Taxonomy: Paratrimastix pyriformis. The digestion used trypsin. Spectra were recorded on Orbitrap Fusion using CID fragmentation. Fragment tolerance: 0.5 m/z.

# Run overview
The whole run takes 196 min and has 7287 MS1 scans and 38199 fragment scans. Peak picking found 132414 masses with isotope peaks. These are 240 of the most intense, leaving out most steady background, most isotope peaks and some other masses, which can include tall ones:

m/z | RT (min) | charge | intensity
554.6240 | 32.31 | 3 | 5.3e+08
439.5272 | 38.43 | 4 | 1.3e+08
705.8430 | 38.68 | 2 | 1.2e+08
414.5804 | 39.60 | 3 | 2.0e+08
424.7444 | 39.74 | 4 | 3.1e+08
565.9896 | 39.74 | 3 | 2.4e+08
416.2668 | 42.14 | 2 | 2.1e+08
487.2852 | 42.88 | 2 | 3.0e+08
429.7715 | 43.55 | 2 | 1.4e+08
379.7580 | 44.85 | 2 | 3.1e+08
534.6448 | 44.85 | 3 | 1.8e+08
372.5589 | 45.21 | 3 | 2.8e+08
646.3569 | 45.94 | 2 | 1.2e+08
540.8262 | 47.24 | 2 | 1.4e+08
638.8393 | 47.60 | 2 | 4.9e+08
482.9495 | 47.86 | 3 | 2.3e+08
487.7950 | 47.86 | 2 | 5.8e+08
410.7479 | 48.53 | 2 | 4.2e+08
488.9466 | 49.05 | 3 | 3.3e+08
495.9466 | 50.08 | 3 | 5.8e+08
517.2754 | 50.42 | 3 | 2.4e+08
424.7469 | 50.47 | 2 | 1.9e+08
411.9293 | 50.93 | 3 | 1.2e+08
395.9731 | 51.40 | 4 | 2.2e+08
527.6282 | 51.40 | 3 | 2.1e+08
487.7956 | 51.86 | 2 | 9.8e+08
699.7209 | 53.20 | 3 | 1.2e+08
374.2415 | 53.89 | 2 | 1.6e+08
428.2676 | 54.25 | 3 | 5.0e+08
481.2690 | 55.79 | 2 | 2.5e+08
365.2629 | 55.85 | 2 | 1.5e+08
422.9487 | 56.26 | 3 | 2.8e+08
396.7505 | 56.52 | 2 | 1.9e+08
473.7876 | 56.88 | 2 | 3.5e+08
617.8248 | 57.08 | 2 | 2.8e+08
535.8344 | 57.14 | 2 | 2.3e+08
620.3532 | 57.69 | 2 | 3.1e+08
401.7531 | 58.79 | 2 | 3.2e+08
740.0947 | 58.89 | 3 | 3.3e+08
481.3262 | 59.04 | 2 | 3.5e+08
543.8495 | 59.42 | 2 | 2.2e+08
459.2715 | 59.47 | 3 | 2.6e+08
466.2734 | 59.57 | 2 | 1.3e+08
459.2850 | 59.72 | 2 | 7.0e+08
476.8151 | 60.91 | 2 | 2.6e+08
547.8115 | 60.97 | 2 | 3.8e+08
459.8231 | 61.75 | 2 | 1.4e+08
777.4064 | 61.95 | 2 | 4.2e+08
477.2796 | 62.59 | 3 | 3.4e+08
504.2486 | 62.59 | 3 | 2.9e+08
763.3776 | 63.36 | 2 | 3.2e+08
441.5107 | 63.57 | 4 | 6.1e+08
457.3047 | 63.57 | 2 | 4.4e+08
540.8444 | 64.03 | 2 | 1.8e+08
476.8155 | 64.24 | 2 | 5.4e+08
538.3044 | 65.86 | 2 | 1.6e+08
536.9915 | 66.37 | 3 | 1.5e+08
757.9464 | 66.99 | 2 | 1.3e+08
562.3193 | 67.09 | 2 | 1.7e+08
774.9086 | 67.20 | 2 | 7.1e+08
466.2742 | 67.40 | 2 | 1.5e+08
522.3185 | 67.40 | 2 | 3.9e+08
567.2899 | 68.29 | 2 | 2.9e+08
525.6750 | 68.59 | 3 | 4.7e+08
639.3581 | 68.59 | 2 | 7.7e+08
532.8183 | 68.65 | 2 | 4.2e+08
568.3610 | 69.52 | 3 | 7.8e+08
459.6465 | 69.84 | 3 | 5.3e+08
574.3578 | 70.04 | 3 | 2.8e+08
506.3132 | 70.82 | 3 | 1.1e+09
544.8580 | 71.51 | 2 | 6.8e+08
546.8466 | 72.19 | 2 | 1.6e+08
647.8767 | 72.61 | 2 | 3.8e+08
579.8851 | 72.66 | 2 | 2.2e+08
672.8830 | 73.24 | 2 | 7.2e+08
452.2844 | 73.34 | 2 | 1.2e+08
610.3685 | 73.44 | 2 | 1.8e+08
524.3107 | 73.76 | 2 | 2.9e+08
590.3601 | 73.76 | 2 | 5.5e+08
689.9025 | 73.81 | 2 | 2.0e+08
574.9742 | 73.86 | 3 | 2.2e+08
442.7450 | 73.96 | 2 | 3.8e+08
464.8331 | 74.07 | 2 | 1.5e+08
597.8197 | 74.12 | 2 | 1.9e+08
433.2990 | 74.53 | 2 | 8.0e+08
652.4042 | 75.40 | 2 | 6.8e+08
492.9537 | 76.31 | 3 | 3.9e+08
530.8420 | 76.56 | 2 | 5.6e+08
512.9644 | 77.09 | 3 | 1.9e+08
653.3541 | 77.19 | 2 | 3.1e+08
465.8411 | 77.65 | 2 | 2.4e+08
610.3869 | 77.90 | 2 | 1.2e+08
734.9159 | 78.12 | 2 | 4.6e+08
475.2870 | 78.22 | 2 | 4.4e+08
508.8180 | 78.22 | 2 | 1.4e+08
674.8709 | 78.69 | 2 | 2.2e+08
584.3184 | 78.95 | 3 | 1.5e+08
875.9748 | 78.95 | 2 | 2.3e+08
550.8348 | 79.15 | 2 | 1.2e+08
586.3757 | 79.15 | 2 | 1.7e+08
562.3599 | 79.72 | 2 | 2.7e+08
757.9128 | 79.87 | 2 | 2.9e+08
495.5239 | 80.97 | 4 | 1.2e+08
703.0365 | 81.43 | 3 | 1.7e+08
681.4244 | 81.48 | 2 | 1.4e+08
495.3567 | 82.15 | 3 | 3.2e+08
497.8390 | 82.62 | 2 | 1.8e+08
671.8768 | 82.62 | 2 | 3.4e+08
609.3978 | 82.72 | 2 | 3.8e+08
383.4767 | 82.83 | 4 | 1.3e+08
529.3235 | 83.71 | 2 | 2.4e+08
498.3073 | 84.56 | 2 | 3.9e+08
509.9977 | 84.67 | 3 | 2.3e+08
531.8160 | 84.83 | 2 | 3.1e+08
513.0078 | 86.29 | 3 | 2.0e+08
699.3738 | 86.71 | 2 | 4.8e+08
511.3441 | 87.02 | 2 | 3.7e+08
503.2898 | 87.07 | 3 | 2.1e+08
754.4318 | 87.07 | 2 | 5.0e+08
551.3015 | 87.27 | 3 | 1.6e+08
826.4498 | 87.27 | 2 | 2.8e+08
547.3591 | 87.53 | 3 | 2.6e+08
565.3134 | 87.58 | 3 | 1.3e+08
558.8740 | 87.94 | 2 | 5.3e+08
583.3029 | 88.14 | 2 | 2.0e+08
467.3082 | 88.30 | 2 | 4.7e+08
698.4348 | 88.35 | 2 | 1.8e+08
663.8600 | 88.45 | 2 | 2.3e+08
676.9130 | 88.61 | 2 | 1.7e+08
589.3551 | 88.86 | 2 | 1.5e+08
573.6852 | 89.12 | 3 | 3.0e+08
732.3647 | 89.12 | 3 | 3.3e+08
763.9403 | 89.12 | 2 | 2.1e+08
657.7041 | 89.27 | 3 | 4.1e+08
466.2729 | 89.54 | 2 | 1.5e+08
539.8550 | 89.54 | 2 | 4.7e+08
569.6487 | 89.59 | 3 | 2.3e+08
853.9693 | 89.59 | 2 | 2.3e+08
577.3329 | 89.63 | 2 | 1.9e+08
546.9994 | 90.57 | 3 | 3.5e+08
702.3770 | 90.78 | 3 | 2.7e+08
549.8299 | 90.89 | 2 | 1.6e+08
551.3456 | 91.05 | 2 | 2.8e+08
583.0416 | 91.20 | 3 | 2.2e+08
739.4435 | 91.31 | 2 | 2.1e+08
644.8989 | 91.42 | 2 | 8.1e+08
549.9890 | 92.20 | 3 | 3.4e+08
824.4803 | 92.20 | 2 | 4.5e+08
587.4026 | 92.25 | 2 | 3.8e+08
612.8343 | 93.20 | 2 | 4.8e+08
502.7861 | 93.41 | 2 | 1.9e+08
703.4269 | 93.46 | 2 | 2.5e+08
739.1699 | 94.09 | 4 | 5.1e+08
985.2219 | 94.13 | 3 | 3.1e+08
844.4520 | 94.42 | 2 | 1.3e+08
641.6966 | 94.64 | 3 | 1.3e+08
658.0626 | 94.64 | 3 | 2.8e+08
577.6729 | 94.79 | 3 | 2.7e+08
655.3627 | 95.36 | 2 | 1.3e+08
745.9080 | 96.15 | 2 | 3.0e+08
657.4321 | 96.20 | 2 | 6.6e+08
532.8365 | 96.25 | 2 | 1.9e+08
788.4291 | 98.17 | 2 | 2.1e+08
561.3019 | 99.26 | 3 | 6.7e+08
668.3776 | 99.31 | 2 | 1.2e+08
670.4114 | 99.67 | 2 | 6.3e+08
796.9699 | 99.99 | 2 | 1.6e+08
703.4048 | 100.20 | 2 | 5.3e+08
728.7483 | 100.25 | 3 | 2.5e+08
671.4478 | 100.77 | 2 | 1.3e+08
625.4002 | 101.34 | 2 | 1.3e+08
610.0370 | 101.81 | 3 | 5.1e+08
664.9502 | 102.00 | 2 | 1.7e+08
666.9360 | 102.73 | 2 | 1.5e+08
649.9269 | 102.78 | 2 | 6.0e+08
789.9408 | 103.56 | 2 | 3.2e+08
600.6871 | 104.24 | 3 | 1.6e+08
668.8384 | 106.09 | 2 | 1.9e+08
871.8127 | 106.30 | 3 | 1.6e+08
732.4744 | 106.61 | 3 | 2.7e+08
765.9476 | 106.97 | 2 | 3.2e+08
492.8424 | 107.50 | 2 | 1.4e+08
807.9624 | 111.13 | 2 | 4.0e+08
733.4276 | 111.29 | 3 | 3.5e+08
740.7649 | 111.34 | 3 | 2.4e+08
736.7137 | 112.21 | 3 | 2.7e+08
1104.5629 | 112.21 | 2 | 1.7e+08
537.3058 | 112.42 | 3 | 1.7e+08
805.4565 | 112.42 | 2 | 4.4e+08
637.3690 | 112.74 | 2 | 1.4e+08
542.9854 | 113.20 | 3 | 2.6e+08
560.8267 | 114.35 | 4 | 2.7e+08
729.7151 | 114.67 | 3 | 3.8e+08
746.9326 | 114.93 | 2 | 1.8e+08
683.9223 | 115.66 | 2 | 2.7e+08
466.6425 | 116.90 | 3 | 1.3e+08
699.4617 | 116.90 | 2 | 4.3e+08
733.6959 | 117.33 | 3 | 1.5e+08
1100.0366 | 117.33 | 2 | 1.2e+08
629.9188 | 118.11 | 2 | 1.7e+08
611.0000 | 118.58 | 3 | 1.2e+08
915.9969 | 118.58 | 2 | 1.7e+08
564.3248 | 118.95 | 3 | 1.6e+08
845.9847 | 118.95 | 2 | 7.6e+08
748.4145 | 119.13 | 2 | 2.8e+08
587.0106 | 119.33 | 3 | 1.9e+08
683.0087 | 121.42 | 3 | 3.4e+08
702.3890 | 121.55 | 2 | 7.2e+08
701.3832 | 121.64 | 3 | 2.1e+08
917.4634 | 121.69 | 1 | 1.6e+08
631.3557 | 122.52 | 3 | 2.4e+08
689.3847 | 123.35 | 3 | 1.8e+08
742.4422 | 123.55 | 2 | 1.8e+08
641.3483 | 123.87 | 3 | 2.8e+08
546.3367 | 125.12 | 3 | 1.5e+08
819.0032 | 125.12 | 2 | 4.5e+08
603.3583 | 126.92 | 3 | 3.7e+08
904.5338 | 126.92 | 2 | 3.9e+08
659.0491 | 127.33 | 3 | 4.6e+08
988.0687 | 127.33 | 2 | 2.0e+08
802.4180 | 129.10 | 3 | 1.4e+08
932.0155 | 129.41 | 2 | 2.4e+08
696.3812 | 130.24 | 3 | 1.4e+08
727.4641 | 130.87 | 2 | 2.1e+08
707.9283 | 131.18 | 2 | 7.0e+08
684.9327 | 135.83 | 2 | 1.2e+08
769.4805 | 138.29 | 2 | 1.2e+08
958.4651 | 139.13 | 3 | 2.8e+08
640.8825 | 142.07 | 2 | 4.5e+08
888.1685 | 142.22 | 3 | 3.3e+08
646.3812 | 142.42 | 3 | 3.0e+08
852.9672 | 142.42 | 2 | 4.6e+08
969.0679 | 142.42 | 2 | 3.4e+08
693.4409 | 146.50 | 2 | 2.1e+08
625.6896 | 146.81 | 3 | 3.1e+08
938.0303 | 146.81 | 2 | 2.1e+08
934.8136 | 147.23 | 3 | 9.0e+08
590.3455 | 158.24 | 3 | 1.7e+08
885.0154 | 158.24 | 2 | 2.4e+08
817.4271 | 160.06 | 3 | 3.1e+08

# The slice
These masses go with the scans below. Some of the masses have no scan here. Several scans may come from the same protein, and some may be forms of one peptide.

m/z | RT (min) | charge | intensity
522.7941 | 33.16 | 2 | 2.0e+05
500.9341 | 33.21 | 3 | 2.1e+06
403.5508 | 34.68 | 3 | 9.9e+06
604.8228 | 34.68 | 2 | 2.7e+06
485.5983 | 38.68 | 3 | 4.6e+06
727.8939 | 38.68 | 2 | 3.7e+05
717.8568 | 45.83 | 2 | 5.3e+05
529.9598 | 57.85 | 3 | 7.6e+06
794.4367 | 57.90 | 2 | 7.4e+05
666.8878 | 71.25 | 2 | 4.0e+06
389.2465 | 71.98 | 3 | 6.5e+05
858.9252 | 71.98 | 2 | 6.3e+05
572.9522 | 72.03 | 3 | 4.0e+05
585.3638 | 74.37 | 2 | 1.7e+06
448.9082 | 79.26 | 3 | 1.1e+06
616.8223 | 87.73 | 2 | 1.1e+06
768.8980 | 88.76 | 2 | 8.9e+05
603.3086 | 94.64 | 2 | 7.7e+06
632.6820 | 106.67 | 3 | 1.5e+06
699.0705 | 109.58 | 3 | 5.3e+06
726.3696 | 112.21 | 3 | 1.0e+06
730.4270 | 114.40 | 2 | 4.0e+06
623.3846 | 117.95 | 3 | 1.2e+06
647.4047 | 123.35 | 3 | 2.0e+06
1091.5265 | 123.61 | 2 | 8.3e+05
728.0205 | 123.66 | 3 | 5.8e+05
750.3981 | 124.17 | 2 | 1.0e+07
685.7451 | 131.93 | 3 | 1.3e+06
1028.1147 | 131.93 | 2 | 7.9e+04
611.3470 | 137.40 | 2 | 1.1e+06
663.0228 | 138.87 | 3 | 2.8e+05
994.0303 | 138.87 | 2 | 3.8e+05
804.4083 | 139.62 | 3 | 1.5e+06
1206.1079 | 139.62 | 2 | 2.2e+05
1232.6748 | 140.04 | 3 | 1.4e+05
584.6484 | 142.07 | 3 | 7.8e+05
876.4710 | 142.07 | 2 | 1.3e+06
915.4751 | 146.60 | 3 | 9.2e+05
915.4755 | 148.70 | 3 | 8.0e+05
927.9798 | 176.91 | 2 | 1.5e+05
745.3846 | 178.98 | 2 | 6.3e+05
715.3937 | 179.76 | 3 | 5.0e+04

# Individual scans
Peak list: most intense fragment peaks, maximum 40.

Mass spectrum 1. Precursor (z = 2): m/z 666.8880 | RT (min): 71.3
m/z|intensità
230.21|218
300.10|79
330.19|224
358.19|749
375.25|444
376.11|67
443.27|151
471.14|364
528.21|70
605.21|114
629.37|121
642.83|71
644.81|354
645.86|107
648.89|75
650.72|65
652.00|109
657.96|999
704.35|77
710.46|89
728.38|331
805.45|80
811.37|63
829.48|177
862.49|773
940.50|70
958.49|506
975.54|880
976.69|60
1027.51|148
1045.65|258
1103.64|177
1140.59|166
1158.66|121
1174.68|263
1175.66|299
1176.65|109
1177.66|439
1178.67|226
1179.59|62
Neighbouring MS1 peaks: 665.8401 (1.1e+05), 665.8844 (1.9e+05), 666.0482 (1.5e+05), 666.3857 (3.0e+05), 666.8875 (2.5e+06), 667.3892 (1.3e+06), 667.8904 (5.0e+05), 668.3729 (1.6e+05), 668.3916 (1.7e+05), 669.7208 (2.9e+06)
Peptide: [+229.1629]-QIGTVTESIR
ID confidence: 0.99
Annotation:
ion	m/z
precursor-H2O++	657.96
y9	975.54
y8	862.49
b1	358.19
b7	958.49
y3	375.25
b2	471.14
b5	728.38
b8	1045.65
a1	330.19
b6	829.48
b9-H2O	1140.59
a2	443.27
b8-H2O	1027.51
b9	1158.66
b4	629.37
y5	605.21
b5-H2O	710.46
y7	805.45
y6	704.35
b7-H2O	940.50
b3	528.21
y3 M+1	376.11
b6-H2O	811.37
y9 M+1	976.69

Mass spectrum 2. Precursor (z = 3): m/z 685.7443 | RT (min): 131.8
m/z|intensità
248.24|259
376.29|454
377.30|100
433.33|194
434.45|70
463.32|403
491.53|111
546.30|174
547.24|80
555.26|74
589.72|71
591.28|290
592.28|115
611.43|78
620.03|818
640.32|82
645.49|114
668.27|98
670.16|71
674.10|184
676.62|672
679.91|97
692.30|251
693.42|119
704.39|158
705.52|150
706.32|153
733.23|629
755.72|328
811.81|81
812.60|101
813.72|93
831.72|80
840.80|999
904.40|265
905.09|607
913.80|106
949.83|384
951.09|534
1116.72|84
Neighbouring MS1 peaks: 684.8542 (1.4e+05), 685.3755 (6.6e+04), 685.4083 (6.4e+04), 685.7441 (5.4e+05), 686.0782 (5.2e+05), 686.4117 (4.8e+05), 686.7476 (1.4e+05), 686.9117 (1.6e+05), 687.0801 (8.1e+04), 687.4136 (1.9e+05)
Peptide: [+229.1629]-ALPATANLQEILQSK[+229.1629]
ID confidence: 0.90
Annotation:
ion	m/z
b14++	840.80
b10++	620.03
b11++	676.62
b12++	733.23
y1	376.29
y2	463.32
y3	591.28
b9-H2O++	546.30
y4	704.39
y3 M+1	592.28
b8++	491.53
y13-H2O++	812.60
y1 M+1	377.30
precursor-H2O+++	679.91
b14-H2O++	831.72
b9++	555.26

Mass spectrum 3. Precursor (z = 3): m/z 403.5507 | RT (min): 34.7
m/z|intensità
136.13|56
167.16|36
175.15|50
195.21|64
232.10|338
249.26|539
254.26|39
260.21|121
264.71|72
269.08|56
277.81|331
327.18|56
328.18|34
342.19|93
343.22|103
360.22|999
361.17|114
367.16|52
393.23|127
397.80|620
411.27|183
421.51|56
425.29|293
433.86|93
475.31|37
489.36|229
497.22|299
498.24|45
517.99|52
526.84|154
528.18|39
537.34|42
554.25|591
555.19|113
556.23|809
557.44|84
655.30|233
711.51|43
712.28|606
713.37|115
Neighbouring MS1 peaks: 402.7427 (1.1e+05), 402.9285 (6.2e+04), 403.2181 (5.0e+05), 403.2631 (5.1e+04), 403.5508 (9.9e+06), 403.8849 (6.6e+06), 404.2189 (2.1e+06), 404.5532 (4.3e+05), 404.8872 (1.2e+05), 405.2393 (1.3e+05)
Peptide: [+229.1629]-YYVGHQGR
ID confidence: 0.99
Annotation:
ion	m/z
y3	360.22
b2	556.23
precursor-H2O+++	397.80
b4	712.28
y5	554.25
y4++	249.26
y2	232.10
y5++	277.81
y4	497.22
b5++	425.29
b3	655.30
b6++	489.36
b1	393.23
b4 M+1	713.37
y3 M+1	361.17
y5 M+1	555.19
y3-NH3	343.22
y3-H2O	342.19
Y immonium	136.13
y6++	327.18
b7++	517.99
y1	175.15
y4 M+1	498.24
a2	528.18

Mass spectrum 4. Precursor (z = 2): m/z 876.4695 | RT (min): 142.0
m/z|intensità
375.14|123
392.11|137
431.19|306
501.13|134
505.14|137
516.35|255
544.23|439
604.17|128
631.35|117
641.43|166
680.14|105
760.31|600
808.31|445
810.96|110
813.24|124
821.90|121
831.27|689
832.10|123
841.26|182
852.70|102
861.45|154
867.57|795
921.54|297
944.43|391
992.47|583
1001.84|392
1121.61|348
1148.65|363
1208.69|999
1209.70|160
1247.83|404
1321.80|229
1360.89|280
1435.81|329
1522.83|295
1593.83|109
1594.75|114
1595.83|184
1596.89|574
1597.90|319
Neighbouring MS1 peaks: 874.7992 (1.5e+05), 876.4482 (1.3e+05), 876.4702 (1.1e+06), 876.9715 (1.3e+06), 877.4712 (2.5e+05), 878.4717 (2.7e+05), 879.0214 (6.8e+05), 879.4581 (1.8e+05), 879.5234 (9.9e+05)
Peptide: [+229.1629]-SNISEALGFVLGC[+57.0215]R
ID confidence: 0.99
Annotation:
ion	m/z
y11	1208.69
precursor-H2O++	867.57
b6	831.27
b5	760.31
y9	992.47
y7	808.31
b3	544.23
b10	1247.83
b7	944.43
b9	1148.65
y10	1121.61
y13	1435.81
b2	431.19
y8	921.54
b11	1360.89
a3	516.35
y12	1321.80
y11 M+1	1209.70
y3	392.11
y4	505.14
y5	604.17
y3-NH3	375.14
b6 M+1	832.10
b4	631.35

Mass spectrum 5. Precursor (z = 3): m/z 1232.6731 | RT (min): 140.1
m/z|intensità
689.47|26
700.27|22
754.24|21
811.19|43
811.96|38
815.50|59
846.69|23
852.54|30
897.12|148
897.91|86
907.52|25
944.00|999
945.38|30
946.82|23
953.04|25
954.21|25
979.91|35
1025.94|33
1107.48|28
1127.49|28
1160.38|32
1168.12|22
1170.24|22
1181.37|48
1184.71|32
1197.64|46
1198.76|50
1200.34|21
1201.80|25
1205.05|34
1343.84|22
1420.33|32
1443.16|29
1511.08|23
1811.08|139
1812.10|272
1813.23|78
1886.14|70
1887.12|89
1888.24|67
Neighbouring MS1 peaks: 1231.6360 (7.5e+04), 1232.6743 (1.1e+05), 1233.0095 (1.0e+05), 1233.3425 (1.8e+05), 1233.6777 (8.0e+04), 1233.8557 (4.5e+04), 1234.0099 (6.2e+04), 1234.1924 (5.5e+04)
Peptide: [+229.1629]-SQGLLSPLATPTATATAPPPAPLETPAASLETPAAR
ID confidence: 0.60
Competing matches: other, 0.40
Annotation:
ion	m/z
y19++	944.00
b17-H2O++	897.12
b17	1811.08
y19 M+1	1887.12
y19	1886.14
b6	815.50
b10	1197.64
y12	1184.71
y25++	1201.80
y17++	846.69

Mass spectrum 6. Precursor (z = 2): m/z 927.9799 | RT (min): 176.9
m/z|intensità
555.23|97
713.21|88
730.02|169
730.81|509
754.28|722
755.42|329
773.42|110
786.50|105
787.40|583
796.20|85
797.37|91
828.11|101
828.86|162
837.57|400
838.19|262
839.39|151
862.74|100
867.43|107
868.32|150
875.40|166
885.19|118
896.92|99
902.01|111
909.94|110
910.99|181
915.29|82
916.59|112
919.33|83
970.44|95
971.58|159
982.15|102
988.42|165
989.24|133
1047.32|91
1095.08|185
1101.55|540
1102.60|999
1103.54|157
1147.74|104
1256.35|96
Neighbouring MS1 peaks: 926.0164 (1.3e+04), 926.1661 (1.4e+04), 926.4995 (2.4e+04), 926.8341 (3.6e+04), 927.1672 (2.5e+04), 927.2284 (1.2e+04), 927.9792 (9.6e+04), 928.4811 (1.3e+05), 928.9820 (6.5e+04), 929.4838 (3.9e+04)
Peptide: [+229.1629]-PSSMLENLPNFLTY
ID confidence: 0.60
Competing matches: other, 0.40
Annotation:
ion	m/z
y6	754.28
b8	1101.55
y6 M+1	755.42
b7	988.42
b7 M+1	989.24
y7	867.43
b7-H2O	970.44

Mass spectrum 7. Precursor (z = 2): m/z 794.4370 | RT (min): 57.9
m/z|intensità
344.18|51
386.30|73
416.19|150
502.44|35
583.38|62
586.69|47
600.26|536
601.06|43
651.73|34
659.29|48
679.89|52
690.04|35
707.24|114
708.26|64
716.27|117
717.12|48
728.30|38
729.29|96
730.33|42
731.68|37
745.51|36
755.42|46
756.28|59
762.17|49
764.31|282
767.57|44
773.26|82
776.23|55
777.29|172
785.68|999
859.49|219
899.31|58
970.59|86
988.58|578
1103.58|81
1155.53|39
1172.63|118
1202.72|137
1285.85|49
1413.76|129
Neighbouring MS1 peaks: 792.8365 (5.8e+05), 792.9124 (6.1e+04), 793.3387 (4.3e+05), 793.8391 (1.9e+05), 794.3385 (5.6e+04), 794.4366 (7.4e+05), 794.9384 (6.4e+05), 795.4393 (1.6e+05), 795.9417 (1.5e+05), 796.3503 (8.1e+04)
Peptide: [+229.1629]-RVDELSGGELQR
ID confidence: 0.99
Annotation:
ion	m/z
precursor-H2O++	785.68
y9	988.58
b3	600.26
y8	859.49
y3	416.19
y11	1202.72
b11	1413.76
b9	1172.63
b4 or y7-NH3	729.29
y9-H2O	970.59
y10	1103.58
b1	386.30
b3-NH3	583.38
b10	1285.85
y6	659.29
b9-NH3	1155.53
y7-H2O	728.30

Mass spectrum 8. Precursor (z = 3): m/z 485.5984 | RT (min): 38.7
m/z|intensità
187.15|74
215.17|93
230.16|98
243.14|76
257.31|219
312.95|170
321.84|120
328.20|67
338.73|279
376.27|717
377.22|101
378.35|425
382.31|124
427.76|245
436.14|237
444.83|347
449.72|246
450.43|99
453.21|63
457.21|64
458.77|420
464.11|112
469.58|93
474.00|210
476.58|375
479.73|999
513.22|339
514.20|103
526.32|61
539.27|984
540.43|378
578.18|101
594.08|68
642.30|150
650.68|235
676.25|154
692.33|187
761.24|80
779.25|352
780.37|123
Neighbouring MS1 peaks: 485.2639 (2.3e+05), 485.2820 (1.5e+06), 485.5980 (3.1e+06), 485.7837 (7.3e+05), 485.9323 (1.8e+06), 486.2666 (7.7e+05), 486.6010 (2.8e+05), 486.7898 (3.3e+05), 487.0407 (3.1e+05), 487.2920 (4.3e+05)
Peptide: [+229.1629]-YANNSHYK[+229.1629]
ID confidence: 0.99
Annotation:
ion	m/z
precursor-H2O+++	479.73
y2	539.27
y1	376.27
b6++	458.77
b5	779.25
y3++	338.73
b6-H2O++	449.72
a2	436.14
b4	692.33
y3	676.25
y4++	382.31
b5 M+1	780.37
b2	464.11
b3	578.18
y1 M+1	377.22

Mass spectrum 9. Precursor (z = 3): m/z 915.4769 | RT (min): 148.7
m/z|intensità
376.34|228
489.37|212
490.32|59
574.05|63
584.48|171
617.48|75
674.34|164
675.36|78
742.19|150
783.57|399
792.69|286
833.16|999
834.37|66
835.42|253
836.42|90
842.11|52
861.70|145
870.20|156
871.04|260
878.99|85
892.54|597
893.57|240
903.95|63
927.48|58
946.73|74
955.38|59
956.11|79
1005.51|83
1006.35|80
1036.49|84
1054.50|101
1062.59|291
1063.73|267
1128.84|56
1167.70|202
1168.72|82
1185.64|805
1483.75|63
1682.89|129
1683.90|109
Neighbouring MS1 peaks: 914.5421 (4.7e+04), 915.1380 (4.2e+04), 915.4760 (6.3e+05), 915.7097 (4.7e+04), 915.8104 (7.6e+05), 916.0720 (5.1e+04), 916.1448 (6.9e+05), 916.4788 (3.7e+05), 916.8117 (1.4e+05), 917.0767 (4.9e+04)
Peptide: [+229.1629]-SGETSDTFISDLTVGLGC[+57.0215]GQ[+0.9840]LK[+229.1629]
ID confidence: 0.85
Competing matches: other, 0.15
Annotation:
ion	m/z
b14-H2O++	833.16
y6	892.54
b13-H2O++	783.57
y8	1062.59
b13++	792.69
y5	835.42
y6 M+1	893.57
y1	376.34
y2	489.37
b9	1167.70
b9++	584.48
b5-NH3	674.34
b15++	870.20
b12++	742.19
b15-H2O++	861.70
b14	1682.89
b14 M+1	1683.90
b8	1054.50
y5 M+1	836.42
b8-H2O	1036.49
y7	1005.51
b9 M+1	1168.72
b17-H2O++	946.73
y2 M+1	490.32
b17++	955.38
b20++	1128.84
b14++	842.11

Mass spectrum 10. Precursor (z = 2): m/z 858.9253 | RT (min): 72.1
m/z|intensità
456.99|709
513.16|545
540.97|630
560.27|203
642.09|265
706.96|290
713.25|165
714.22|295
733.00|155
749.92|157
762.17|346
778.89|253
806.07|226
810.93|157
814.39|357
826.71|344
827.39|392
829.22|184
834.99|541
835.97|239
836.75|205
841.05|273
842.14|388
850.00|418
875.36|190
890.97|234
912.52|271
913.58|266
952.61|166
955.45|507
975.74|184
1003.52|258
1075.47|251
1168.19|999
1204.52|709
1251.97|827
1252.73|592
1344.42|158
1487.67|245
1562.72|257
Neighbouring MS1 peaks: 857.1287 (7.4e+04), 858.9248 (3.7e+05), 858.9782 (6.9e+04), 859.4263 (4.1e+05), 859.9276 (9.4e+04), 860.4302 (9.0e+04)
Peptide: [+229.1629]-PADEAELPC[+57.0215]AATSR
ID confidence: 0.85
Competing matches: other, 0.15
Annotation:
ion	m/z
y11	1204.52
b3	513.16
b7	955.45
precursor-H2O++	850.00
b6	842.14
a6	814.39
y7	762.17
b4	642.09
y10	1075.47
y8	875.36
b5	713.25

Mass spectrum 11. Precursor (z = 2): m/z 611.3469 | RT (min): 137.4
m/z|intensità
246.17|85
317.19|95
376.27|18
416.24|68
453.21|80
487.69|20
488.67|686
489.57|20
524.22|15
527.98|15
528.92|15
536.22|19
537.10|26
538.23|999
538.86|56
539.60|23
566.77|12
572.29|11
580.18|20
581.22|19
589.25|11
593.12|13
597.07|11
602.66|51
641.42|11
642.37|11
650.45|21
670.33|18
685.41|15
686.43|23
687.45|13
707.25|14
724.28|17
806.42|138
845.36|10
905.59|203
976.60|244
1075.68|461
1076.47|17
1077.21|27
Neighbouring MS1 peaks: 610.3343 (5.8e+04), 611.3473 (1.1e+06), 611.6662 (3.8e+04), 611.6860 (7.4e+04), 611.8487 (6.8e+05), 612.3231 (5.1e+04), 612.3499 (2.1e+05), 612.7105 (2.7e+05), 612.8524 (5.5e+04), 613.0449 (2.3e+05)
Peptide: [+229.1629]-FC[+57.0215]IGVVAVQ
ID confidence: 0.99
Annotation:
ion	m/z
b8	1075.68
b7	976.60
b6	905.59
b5	806.42
y3	317.19
y2	246.17
y4	416.24
b3	650.45

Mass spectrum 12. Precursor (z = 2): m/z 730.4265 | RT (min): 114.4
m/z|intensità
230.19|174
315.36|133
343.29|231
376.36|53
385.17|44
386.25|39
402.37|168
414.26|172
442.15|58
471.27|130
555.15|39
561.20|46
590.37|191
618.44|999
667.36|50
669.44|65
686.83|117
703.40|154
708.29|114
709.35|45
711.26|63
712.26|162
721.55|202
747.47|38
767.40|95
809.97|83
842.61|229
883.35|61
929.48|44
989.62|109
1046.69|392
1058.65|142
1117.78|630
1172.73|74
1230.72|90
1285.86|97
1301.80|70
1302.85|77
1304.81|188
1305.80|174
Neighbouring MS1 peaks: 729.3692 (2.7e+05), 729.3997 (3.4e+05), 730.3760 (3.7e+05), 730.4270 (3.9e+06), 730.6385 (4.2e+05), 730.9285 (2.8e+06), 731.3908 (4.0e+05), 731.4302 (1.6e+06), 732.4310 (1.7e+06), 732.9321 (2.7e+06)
Peptide: [+229.1629]-LAGFIPTENLR
ID confidence: 0.99
Annotation:
ion	m/z
b4	618.44
y10	1117.78
y9	1046.69
b1	343.29
y7	842.61
precursor-H2O++	721.55
a4	590.37
b2	414.26
y3	402.37
b8	1058.65
a1	315.36
b3	471.27
y8	989.62
b10	1285.86
b9	1172.73
y6-H2O	711.26
b7	929.48
y3-NH3	385.17

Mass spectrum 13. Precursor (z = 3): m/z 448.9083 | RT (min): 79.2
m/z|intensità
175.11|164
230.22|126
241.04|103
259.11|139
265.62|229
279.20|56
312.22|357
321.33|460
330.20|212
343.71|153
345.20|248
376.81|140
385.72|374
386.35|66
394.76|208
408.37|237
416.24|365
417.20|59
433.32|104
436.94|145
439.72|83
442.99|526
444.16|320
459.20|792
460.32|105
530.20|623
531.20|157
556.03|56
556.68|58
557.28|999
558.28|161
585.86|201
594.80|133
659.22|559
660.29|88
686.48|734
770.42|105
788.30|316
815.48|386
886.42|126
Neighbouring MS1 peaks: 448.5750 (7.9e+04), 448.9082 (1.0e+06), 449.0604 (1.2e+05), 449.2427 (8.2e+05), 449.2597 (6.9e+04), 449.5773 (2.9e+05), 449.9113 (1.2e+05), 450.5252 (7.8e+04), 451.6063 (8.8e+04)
Peptide: [+229.1629]-DVIEEAFHR
ID confidence: 0.99
Annotation:
ion	m/z
b3	557.28
y3	459.20
b4	686.48
y4	530.20
y5	659.22
precursor-H2O+++	442.99
b5	815.48
a2	416.24
y2	312.22
y6	788.30
b1	345.20
b5++	408.37
y4++	265.62
y5++	330.20
y6++	394.76
b8++	585.86
y1	175.11
b3 M+1	558.28
y4 M+1	531.20
b4++	343.71
y3++	230.22
b6	886.42
y3 M+1	460.32
y5 M+1	660.29
b3++	279.20

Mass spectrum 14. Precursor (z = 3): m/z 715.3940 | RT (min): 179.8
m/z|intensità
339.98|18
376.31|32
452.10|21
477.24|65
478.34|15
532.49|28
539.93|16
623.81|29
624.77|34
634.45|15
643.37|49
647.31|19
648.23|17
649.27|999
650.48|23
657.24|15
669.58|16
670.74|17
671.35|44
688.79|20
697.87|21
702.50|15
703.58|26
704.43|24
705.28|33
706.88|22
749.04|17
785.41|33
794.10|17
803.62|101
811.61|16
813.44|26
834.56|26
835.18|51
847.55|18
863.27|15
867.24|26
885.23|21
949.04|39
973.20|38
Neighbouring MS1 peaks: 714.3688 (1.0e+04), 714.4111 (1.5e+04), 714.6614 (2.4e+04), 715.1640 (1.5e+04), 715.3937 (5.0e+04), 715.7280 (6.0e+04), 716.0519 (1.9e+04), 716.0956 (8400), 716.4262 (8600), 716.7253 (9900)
Peptide: none found

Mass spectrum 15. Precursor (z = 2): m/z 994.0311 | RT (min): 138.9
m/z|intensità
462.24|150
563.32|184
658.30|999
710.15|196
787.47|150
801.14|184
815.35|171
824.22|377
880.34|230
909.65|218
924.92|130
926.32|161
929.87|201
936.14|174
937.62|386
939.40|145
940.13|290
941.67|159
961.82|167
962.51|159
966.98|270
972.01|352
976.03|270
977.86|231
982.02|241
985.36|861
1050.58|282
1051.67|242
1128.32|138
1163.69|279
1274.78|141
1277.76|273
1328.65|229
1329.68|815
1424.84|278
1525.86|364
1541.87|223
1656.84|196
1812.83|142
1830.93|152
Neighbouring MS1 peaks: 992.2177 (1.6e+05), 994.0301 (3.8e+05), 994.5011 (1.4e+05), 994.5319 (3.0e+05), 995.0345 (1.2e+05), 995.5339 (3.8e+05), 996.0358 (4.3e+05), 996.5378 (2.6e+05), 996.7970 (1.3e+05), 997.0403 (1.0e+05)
Peptide: [+229.1629]-TMTFNLNYDVLAVTR
ID confidence: 0.99
Annotation:
ion	m/z
y6	658.30
precursor-H2O++	985.36
b9	1329.68
b6	937.62
y13	1525.86
y9	1050.58
y10	1163.69
y12	1424.84
y11	1277.76
b11	1541.87
a6	909.65
y14	1656.84
b3	563.32
b2	462.24

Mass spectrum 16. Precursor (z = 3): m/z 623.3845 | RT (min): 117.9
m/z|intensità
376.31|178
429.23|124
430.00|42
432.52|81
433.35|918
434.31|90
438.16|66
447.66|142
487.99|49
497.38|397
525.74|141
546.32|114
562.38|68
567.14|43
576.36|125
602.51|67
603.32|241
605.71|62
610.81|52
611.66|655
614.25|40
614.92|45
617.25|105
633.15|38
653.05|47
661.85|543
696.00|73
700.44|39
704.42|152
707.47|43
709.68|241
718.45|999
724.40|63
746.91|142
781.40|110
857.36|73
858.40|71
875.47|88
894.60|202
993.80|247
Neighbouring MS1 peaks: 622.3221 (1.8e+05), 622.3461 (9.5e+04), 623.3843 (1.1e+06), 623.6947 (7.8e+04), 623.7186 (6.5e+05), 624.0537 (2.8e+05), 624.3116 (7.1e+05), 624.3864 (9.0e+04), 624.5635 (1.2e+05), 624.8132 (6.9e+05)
Peptide: [+229.1629]-PGQVLGLVGTNGIGK[+229.1629]
ID confidence: 0.99
Annotation:
ion	m/z
b13++	718.45
y2	433.35
b4	611.66
b12++	661.85
b8++	497.38
b8	993.80
b13-H2O++	709.68
y4	603.32
b7	894.60
y1	376.31
b7++	447.66
b14++	746.91
b9++	525.74
b10++	576.36
y3	546.32
b6	781.40
y2 M+1	434.31
y7	875.47
y7++	438.16
b5	724.40
y8++	487.99
b12-H2O++	653.05
b5-NH3	707.47
y5-NH3	700.44

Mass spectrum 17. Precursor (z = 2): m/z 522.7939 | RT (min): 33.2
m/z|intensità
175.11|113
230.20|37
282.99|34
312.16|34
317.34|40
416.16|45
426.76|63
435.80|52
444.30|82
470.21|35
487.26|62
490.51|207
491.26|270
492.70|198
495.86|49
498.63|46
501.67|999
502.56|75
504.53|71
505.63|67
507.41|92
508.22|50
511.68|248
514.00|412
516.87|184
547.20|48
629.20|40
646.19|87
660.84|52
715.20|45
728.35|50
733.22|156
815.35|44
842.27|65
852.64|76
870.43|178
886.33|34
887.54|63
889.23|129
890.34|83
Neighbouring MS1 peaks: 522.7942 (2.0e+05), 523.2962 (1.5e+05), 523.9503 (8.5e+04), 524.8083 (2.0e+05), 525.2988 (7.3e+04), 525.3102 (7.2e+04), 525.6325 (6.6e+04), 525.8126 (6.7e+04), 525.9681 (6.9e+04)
Peptide: [+229.1629]-SVMVSHR
ID confidence: 0.99
Annotation:
ion	m/z
precursor-H2O++	514.00
b6	870.43
b5	733.22
y1	175.11
b4	646.19
y6	728.35
b3	547.20
b5-H2O	715.20
b2	416.16
y5	629.20
y2	312.16

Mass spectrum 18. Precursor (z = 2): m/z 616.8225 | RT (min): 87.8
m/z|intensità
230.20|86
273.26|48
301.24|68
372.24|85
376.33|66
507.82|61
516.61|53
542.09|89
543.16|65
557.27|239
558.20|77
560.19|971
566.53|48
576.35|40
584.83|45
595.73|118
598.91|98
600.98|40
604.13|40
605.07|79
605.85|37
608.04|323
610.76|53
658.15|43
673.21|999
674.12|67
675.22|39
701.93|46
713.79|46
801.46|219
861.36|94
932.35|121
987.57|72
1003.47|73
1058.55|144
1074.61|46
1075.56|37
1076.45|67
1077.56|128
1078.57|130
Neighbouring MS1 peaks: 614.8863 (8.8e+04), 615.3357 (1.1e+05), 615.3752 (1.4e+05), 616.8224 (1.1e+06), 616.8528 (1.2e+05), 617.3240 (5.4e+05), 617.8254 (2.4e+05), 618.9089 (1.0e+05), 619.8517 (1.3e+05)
Peptide: [+229.1629]-AAWDQWAR
ID confidence: 0.99
Annotation:
ion	m/z
b4	673.21
y4	560.19
precursor-H2O++	608.04
b5	801.46
b7	1058.55
y7	932.35
y6	861.36
b2	372.24
b6	987.57
b1	301.24
b4 M+1	674.12
a1	273.26
y5-NH3	658.15

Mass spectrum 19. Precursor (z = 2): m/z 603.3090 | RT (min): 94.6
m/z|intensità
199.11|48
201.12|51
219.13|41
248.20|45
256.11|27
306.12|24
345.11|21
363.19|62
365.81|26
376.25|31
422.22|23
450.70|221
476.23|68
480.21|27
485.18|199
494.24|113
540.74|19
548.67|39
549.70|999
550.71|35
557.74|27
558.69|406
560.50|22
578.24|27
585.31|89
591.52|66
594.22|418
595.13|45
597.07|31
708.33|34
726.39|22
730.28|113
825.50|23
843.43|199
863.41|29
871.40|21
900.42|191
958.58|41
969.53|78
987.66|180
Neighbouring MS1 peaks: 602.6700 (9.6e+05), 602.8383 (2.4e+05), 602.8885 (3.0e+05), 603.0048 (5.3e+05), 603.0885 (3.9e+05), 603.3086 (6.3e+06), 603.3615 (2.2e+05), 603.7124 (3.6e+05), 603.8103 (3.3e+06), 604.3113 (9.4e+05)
Peptide: [+229.1629]-IEEELGSEA
ID confidence: 0.99
Annotation:
ion	m/z
precursor-H2O++	594.22
b5	843.43
b6	900.42
b7	987.66
b4	730.28
b7-H2O	969.53
y5	476.23
y4	363.19
y2-H2O	201.12
y2	219.13
y8	863.41
y3	306.12
b5-H2O	825.50
y4-H2O	345.11

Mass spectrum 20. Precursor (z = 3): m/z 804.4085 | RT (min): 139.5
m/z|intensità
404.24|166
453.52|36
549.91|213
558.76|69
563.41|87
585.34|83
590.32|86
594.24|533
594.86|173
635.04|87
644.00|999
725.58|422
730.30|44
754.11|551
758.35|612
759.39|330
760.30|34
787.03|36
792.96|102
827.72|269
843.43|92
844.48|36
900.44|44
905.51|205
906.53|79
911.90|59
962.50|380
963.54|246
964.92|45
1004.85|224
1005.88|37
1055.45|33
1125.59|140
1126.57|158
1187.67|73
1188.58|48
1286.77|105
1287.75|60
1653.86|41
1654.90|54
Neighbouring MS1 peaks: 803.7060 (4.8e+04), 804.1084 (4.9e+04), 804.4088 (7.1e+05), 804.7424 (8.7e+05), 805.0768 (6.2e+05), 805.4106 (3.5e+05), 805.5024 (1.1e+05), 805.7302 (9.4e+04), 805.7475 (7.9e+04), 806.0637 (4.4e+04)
Compared with scan 19, this peptide measures about 1205.60 Da heavier. Recurring here: that scan's b4, b5 and b6.
Peptide: [+229.1629]-IEEELGSEAVYGFPAWTQR
ID confidence: 0.99
Annotation:
ion	m/z
b10++	644.00
y6	758.35
b12++	754.11
b9++	594.24
b11++	725.58
y8	962.50
y6 M+1	759.39
b13++	827.72
y8 M+1	963.54
b16++	1004.85
y7	905.51
y3	404.24
y9	1125.59
b10	1286.77
b5	843.43
y9++	563.41
b10-H2O++	635.04
y4	590.32
b9-H2O++	585.34
y7 M+1	906.53
b9	1187.67
b8++	558.76
b10 M+1	1287.75
b9 M+1	1188.58
b6	900.44
b4	730.30
b13	1653.86
y7++	453.52
b5 M+1	844.48

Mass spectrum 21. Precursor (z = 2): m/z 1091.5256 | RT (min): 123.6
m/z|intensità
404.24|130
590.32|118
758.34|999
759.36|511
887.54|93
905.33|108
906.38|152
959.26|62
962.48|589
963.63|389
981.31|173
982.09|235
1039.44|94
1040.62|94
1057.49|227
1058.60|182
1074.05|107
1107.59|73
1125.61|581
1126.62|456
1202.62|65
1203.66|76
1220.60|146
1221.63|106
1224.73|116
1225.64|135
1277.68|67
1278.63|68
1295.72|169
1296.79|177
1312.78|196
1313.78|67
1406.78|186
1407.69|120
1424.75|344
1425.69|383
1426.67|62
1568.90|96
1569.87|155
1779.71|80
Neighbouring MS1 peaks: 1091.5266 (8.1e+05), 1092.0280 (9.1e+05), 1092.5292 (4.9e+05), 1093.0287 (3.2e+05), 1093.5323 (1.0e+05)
Compared with scan 20, the neutral mass is about 229.17 Da lighter. Shared peaks include scan 20's y3, y4, y8 and y9. Shifted by that mass: scan 20's b10 to 1057.49.
Peptide: IEEELGSEAVYGFPAWTQR
ID confidence: 0.99
Annotation:
ion	m/z
b7 or y6	758.34
y8	962.48
y9	1125.61
y9 M+1	1126.62
y8 M+1	963.63
y12 M+1	1425.69
y12	1424.75
b10	1057.49
y12-H2O or b13-H2O	1406.78
b10 M+1	1058.60
y11	1295.72
y16++	906.38
b11	1220.60
y3	404.24
y4	590.32
y10	1224.73
b11 M+1	1221.63
y14	1568.90
b10-H2O	1039.44
b8 or y7-H2O	887.54
b11-NH3	1203.66
y9-H2O	1107.59
y11-NH3	1278.63
b11-H2O	1202.62

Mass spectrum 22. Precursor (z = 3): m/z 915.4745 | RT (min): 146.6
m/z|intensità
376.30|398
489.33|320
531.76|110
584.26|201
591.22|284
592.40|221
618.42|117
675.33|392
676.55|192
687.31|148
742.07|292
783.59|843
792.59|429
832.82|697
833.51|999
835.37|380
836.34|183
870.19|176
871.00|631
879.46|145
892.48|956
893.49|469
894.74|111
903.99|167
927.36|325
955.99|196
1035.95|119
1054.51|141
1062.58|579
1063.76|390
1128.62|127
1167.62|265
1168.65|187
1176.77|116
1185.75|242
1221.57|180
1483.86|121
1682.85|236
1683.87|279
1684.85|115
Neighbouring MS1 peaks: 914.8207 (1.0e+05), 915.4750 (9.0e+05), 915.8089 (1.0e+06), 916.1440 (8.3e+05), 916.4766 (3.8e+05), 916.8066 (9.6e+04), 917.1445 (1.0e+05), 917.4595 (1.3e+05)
The same precursor as scan 9, but 2 min earlier. Recurring here: scan 9's b14, b15++, b20++, y1, y2, y5, y6 and y8.
Peptide: [+229.1629]-SGETSDTFISDLTVGLGC[+57.0215]GQ[+0.9840]LK[+229.1629]
ID confidence: 0.90
Annotation:
ion	m/z
y6	892.48
b13-H2O++	783.59
b14-H2O++	832.82
y8	1062.58
y6 M+1	893.49
b13++	792.59
y1	376.30
y4	675.33
y8 M+1	1063.76
y5	835.37
b16++	927.36
y2	489.33
b12++	742.07
b14 M+1	1683.87
b9	1167.62
b14	1682.85
b9++	584.26
b9 M+1	1168.65
y5 M+1	836.34
b15++	870.19
a7	879.46
b8	1054.51
b20++	1128.62
b18++	1035.95
y3	618.42
y8++	531.76

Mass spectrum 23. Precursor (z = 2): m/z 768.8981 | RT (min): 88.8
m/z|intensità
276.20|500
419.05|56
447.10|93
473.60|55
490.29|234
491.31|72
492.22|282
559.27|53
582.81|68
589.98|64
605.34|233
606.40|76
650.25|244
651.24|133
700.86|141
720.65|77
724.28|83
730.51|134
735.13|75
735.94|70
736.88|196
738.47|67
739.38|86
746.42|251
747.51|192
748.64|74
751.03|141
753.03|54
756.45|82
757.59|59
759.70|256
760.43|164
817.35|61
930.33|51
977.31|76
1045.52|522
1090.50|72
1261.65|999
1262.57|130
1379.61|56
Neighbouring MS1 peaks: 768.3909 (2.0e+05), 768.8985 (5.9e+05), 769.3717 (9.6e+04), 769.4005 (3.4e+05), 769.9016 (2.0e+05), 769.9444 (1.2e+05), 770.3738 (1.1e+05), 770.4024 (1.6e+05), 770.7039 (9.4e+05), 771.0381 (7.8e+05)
Peptide: [+229.1629]-GC[+57.0215]IGLSIDTDTR
ID confidence: 0.99
Annotation:
ion	m/z
b10	1261.65
b8	1045.52
y2	276.20
y4	492.22
precursor-H2O++	759.70
b5	730.51
b10 M+1	1262.57
b2	447.10
y9	977.31
y10	1090.50
b6	817.35
a2	419.05
b7	930.33

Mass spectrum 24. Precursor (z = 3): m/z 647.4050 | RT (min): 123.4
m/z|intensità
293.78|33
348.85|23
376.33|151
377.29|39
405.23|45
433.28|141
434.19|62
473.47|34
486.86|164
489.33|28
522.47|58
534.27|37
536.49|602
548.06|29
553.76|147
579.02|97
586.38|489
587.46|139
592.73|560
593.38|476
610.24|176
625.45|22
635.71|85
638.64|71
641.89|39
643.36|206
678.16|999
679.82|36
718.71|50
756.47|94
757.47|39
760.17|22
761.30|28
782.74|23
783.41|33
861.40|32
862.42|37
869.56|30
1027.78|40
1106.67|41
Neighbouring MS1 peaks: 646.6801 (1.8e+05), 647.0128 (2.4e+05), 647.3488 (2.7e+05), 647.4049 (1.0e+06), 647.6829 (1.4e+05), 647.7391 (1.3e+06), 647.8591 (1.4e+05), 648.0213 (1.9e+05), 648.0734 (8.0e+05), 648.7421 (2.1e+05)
Peptide: [+229.1629]-EVTHLYVLLGPLK[+229.1629]
ID confidence: 0.99
Annotation:
ion	m/z
b10++	678.16
b7++	536.49
b8++	592.73
y3	586.38
y4	643.36
b6++	486.86
y1	376.33
y3 M+1	587.46
y5	756.47
b5++	405.23
y5 M+1	757.47
y1 M+1	377.29
y3++	293.78
y6	869.56
y2	489.33
b4++	348.85
y4-H2O	625.45

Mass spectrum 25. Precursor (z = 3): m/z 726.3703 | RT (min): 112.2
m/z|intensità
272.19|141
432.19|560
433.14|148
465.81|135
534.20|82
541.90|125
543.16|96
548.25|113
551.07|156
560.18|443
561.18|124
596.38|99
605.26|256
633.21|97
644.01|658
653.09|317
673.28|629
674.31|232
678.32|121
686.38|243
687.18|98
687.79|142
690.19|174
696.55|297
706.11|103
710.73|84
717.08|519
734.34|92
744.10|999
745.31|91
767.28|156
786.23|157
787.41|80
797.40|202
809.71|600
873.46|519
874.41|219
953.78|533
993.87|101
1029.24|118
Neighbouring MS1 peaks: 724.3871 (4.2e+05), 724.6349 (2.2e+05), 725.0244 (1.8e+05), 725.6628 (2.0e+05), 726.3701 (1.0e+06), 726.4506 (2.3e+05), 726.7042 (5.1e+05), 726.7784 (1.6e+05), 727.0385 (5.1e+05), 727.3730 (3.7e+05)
Peptide: [+229.1629]-DSGALAEGC[+57.0215]TLSILQC[+57.0215]PR
ID confidence: 0.90
Annotation:
ion	m/z
b13-H2O++ or y13-H2O++	744.10
b11-H2O++ or y11-H2O++	644.01
y5 or b5	673.28
b14++ or y14++	809.71
y3 or b2	432.19
b16++	953.78
y12++	717.08
y4 or b4	560.18
y11++ or b11++	653.09
b12++	696.55
y6	786.23
y2	272.19
b8++	465.81
b10++	596.38
y4-NH3 or b4-NH3	543.16
y6 M+1	787.41

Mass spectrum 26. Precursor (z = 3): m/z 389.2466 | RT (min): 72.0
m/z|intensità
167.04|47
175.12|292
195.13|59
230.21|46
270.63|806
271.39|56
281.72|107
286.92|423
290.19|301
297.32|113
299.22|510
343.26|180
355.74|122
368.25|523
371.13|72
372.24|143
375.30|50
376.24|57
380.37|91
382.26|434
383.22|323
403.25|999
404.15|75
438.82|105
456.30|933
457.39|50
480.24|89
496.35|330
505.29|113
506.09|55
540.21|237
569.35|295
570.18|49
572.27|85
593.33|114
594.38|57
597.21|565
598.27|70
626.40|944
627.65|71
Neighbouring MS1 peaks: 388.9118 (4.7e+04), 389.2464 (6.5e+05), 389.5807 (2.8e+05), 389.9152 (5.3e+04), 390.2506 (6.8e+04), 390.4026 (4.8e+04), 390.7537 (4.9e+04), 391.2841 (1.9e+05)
Peptide: [+229.1629]-IIIGHLDR
ID confidence: 0.99
Annotation:
ion	m/z
y3	403.25
b4	626.40
b2	456.30
y4++	270.63
y5	597.21
y5++	299.22
b5++	382.26
b7++	496.35
y2	290.19
b3	569.35
y1	175.12
y4	540.21
b1	343.26
y6++	355.74
b6++	438.82
y3 M+1	404.15
y5 M+1	598.27
b2 M+1	457.39
b3 M+1	570.18

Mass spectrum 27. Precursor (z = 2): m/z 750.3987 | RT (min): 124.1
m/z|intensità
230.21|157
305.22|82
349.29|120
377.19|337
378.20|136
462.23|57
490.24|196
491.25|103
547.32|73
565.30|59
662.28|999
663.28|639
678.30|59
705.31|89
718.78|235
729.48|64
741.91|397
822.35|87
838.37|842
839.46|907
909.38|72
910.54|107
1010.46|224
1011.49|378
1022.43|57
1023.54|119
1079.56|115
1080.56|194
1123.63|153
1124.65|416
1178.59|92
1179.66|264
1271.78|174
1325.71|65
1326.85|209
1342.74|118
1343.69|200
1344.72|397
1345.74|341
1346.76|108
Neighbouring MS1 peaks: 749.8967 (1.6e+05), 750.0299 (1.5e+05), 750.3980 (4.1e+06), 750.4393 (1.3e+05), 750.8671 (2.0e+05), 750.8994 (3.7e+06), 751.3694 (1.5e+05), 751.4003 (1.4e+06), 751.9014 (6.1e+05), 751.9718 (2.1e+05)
Peptide: [+229.1629]-FLGDC[+57.0215]SLGVFR
ID confidence: 0.99
Annotation:
ion	m/z
b4	662.28
y7	838.37
b1	377.19
y9	1010.46
b2	490.24
y10	1123.63
a1	349.29
b8	1079.56
b9	1178.59
b5	822.35
b3	547.32
b6	909.38
b10	1325.71
y6	678.30
b7	1022.43
a2	462.23

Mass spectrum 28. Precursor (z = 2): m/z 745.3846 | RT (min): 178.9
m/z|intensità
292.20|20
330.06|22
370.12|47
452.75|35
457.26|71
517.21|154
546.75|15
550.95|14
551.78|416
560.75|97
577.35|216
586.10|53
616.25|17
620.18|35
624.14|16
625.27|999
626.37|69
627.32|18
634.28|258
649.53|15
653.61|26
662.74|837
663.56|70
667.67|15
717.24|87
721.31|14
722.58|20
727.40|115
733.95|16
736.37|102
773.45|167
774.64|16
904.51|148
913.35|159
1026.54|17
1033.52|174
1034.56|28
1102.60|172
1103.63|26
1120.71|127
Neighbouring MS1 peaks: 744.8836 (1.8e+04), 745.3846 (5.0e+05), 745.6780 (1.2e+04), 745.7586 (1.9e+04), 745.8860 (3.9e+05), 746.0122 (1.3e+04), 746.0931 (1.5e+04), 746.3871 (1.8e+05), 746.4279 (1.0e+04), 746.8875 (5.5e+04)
Peptide: unidentified

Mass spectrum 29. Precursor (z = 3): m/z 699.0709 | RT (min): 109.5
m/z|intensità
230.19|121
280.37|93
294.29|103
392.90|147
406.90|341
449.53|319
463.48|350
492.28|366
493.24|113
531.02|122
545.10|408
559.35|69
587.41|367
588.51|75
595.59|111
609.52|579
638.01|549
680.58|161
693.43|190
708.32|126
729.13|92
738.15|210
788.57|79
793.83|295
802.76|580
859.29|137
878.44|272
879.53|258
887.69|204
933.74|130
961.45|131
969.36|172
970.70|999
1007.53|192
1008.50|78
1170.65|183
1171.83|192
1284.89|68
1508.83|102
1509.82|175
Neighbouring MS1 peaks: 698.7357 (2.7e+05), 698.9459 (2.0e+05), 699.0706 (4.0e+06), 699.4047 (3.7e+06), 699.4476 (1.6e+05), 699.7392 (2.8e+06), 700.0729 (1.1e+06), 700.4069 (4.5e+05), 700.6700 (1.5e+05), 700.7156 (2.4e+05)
Peptide: [+229.1629]-K[+229.1629]PQIYEGLSEIGFR
ID confidence: 0.99
Annotation:
ion	m/z
b10++	802.76
b6++	609.52
b7++	638.01
b5++	545.10
b1	587.41
y4	492.28
b4++	463.48
b3++	406.90
y8	878.44
b9++	738.15
b12++	887.69
y9	1007.53
precursor-H2O+++	693.43
y10	1170.65
b11++	859.29
b13++	961.45
y6	708.32
y4 M+1	493.24
b1++	294.29
y13	1508.83
b9-H2O++	729.13
y9 M+1	1008.50
b1 M+1	588.51
a1	559.35

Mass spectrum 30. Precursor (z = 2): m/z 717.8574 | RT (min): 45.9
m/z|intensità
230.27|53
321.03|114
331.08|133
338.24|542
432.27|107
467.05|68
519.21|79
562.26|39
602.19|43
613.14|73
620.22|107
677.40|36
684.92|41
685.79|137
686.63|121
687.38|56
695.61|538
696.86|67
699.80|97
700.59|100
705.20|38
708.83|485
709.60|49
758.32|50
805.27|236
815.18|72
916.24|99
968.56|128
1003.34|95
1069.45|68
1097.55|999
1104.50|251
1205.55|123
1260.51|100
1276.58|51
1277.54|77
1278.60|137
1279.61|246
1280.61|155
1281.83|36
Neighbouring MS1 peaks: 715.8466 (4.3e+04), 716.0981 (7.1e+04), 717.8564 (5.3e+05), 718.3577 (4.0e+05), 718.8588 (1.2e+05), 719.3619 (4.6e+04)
Peptide: [+229.1629]-TTSTGQYEYR
ID confidence: 0.99
Annotation:
ion	m/z
b8	1097.55
y2	338.24
precursor-H2O++	708.83
y9	1104.50
b6	805.27
b1	331.08
b7	968.56
y2-NH3	321.03
b4	620.22
b2	432.27
b9	1260.51
y7	916.24
y8	1003.34
b3	519.21
y4-NH3	613.14
y6	815.18
y3	467.05
a8	1069.45
y5	758.32
b4-H2O	602.19
b5	677.40

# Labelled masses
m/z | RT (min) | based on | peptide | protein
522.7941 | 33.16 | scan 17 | [+229.1629]-SVMVSHR | phosphopyruvate hydratase (A0SNX4)
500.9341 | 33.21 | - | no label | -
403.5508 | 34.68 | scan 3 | [+229.1629]-YYVGHQGR | Mago nashi-like protein (A0ABQ8UQ87)
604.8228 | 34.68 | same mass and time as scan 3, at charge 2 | [+229.1629]-YYVGHQGR | Mago nashi-like protein (A0ABQ8UQ87)
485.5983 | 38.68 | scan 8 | [+229.1629]-YANNSHYK[+229.1629] | Mago nashi-like protein (A0ABQ8UQ87)
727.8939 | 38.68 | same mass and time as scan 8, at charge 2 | [+229.1629]-YANNSHYK[+229.1629] | Mago nashi-like protein (A0ABQ8UQ87)
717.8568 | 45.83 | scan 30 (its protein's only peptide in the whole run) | [+229.1629]-TTSTGQYEYR | F-box domain-containing protein (A0ABQ8UVL5) (rests on one peptide)
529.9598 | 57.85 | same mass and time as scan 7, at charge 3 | [+229.1629]-RVDELSGGELQR | ATP-binding cassette sub-family E member 1 (A0ABQ8U5P2)
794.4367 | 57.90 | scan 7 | [+229.1629]-RVDELSGGELQR | ATP-binding cassette sub-family E member 1 (A0ABQ8U5P2)
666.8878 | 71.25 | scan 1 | [+229.1629]-QIGTVTESIR | phosphopyruvate hydratase (A0SNX4)
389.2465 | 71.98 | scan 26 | [+229.1629]-IIIGHLDR | polynucleotide adenylyltransferase (A0ABQ8UFN2)
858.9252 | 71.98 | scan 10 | [+229.1629]-PADEAELPC[+57.0215]AATSR | polynucleotide adenylyltransferase (A0ABQ8UFN2)
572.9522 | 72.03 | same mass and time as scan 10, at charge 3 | [+229.1629]-PADEAELPC[+57.0215]AATSR | polynucleotide adenylyltransferase (A0ABQ8UFN2)
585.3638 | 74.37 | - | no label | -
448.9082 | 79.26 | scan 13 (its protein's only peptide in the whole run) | [+229.1629]-DVIEEAFHR | V-type proton ATPase subunit F (A0ABQ8UA00) (rests on one peptide)
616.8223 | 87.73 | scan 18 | [+229.1629]-AAWDQWAR | polynucleotide adenylyltransferase (A0ABQ8UFN2)
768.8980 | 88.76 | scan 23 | [+229.1629]-GC[+57.0215]IGLSIDTDTR | G-protein-coupled receptor family protein (A0ABQ8UYM0)
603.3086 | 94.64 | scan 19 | [+229.1629]-IEEELGSEA | phosphopyruvate hydratase (A0SNX4)
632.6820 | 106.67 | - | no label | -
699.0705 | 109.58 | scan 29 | [+229.1629]-K[+229.1629]PQIYEGLSEIGFR | Uncharacterized protein (A0ABQ8U5T9)
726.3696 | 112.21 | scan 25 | [+229.1629]-DSGALAEGC[+57.0215]TLSILQC[+57.0215]PR | polynucleotide adenylyltransferase (A0ABQ8UFN2)
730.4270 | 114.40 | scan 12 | [+229.1629]-LAGFIPTENLR | ATP-binding cassette sub-family E member 1 (A0ABQ8U5P2)
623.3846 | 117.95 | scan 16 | [+229.1629]-PGQVLGLVGTNGIGK[+229.1629] | ATP-binding cassette sub-family E member 1 (A0ABQ8U5P2)
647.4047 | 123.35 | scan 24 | [+229.1629]-EVTHLYVLLGPLK[+229.1629] | a variant or close relative of Uncharacterized protein (A0ABQ8U5T9)
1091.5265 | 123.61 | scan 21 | IEEELGSEAVYGFPAWTQR | phosphopyruvate hydratase (A0SNX4)
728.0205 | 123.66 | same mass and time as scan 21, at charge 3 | IEEELGSEAVYGFPAWTQR | phosphopyruvate hydratase (A0SNX4)
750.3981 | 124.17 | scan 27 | [+229.1629]-FLGDC[+57.0215]SLGVFR | Uncharacterized protein (A0ABQ8U5T9)
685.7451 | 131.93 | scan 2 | [+229.1629]-ALPATANLQEILQSK[+229.1629] | ATP-binding cassette sub-family E member 1 (A0ABQ8U5P2)
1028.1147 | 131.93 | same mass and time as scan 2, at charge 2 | [+229.1629]-ALPATANLQEILQSK[+229.1629] | ATP-binding cassette sub-family E member 1 (A0ABQ8U5P2)
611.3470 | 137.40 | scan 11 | [+229.1629]-FC[+57.0215]IGVVAVQ | ATP-binding cassette sub-family E member 1 (A0ABQ8U5P2)
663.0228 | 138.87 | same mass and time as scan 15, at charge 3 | [+229.1629]-TMTFNLNYDVLAVTR | Uncharacterized protein (A0ABQ8U5T9)
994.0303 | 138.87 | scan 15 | [+229.1629]-TMTFNLNYDVLAVTR | Uncharacterized protein (A0ABQ8U5T9)
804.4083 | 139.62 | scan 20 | [+229.1629]-IEEELGSEAVYGFPAWTQR | phosphopyruvate hydratase (A0SNX4)
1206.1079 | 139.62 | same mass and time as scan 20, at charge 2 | [+229.1629]-IEEELGSEAVYGFPAWTQR | phosphopyruvate hydratase (A0SNX4)
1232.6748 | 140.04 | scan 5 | [+229.1629]-SQGLLSPLATPTATATAPPPAPLETPAASLETPAAR (uncertain) | Uncharacterized protein (A0ABQ8U5T9), if the peptide is right
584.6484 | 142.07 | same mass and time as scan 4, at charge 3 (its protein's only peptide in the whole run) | [+229.1629]-SNISEALGFVLGC[+57.0215]R | Structural maintenance of chromosomes protein 1 (A0ABQ8UC62) (rests on one peptide)
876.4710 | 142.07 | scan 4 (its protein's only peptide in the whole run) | [+229.1629]-SNISEALGFVLGC[+57.0215]R | Structural maintenance of chromosomes protein 1 (A0ABQ8UC62) (rests on one peptide)
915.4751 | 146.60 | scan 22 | [+229.1629]-SGETSDTFISDLTVGLGC[+57.0215]GQ[+0.9840]LK[+229.1629] | phosphopyruvate hydratase (A0SNX4)
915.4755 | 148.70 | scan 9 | [+229.1629]-SGETSDTFISDLTVGLGC[+57.0215]GQ[+0.9840]LK[+229.1629] | phosphopyruvate hydratase (A0SNX4)
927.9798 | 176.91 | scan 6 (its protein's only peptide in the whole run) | [+229.1629]-PSSMLENLPNFLTY (uncertain) | CDP-diacylglycerol--glycerol-3-phosphate 3-phosphatidyltransferase (A0ABQ8UU33), if the peptide is right (rests on one peptide)
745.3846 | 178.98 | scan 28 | no label | -
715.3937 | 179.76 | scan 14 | no label | -

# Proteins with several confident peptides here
- Scans 1, 9, 17, 19, 20, 21 and 22: 5 peptides of phosphopyruvate hydratase (PAPYR_1396, A0SNX4). These scans cover residues 350-359, 370-398 and 417-435 of its 440 residues.
- Scans 2, 7, 11, 12 and 16: 5 peptides of ATP-binding cassette sub-family E member 1 (PAPYR_11696, A0ABQ8U5P2). These scans cover residues 119-133, 196-210, 232-252 and 332-342 of its 621 residues.
- Scans 3 and 8: 2 peptides of Mago nashi-like protein (PAPYR_3505, A0ABQ8UQ87). These scans cover residues 44-51 and 69-76 of its 181 residues.
- Scans 10, 18, 25 and 26: 4 peptides of polynucleotide adenylyltransferase (PAPYR_7757, A0ABQ8UFN2). These scans cover residues 60-67, 948-961 and 1487-1512 of its 1525 residues.
- Scans 15, 24, 27 and 29: 4 peptides of Uncharacterized protein (PAPYR_12262, A0ABQ8U5T9) or of its close relatives. Scan 5 may belong here too.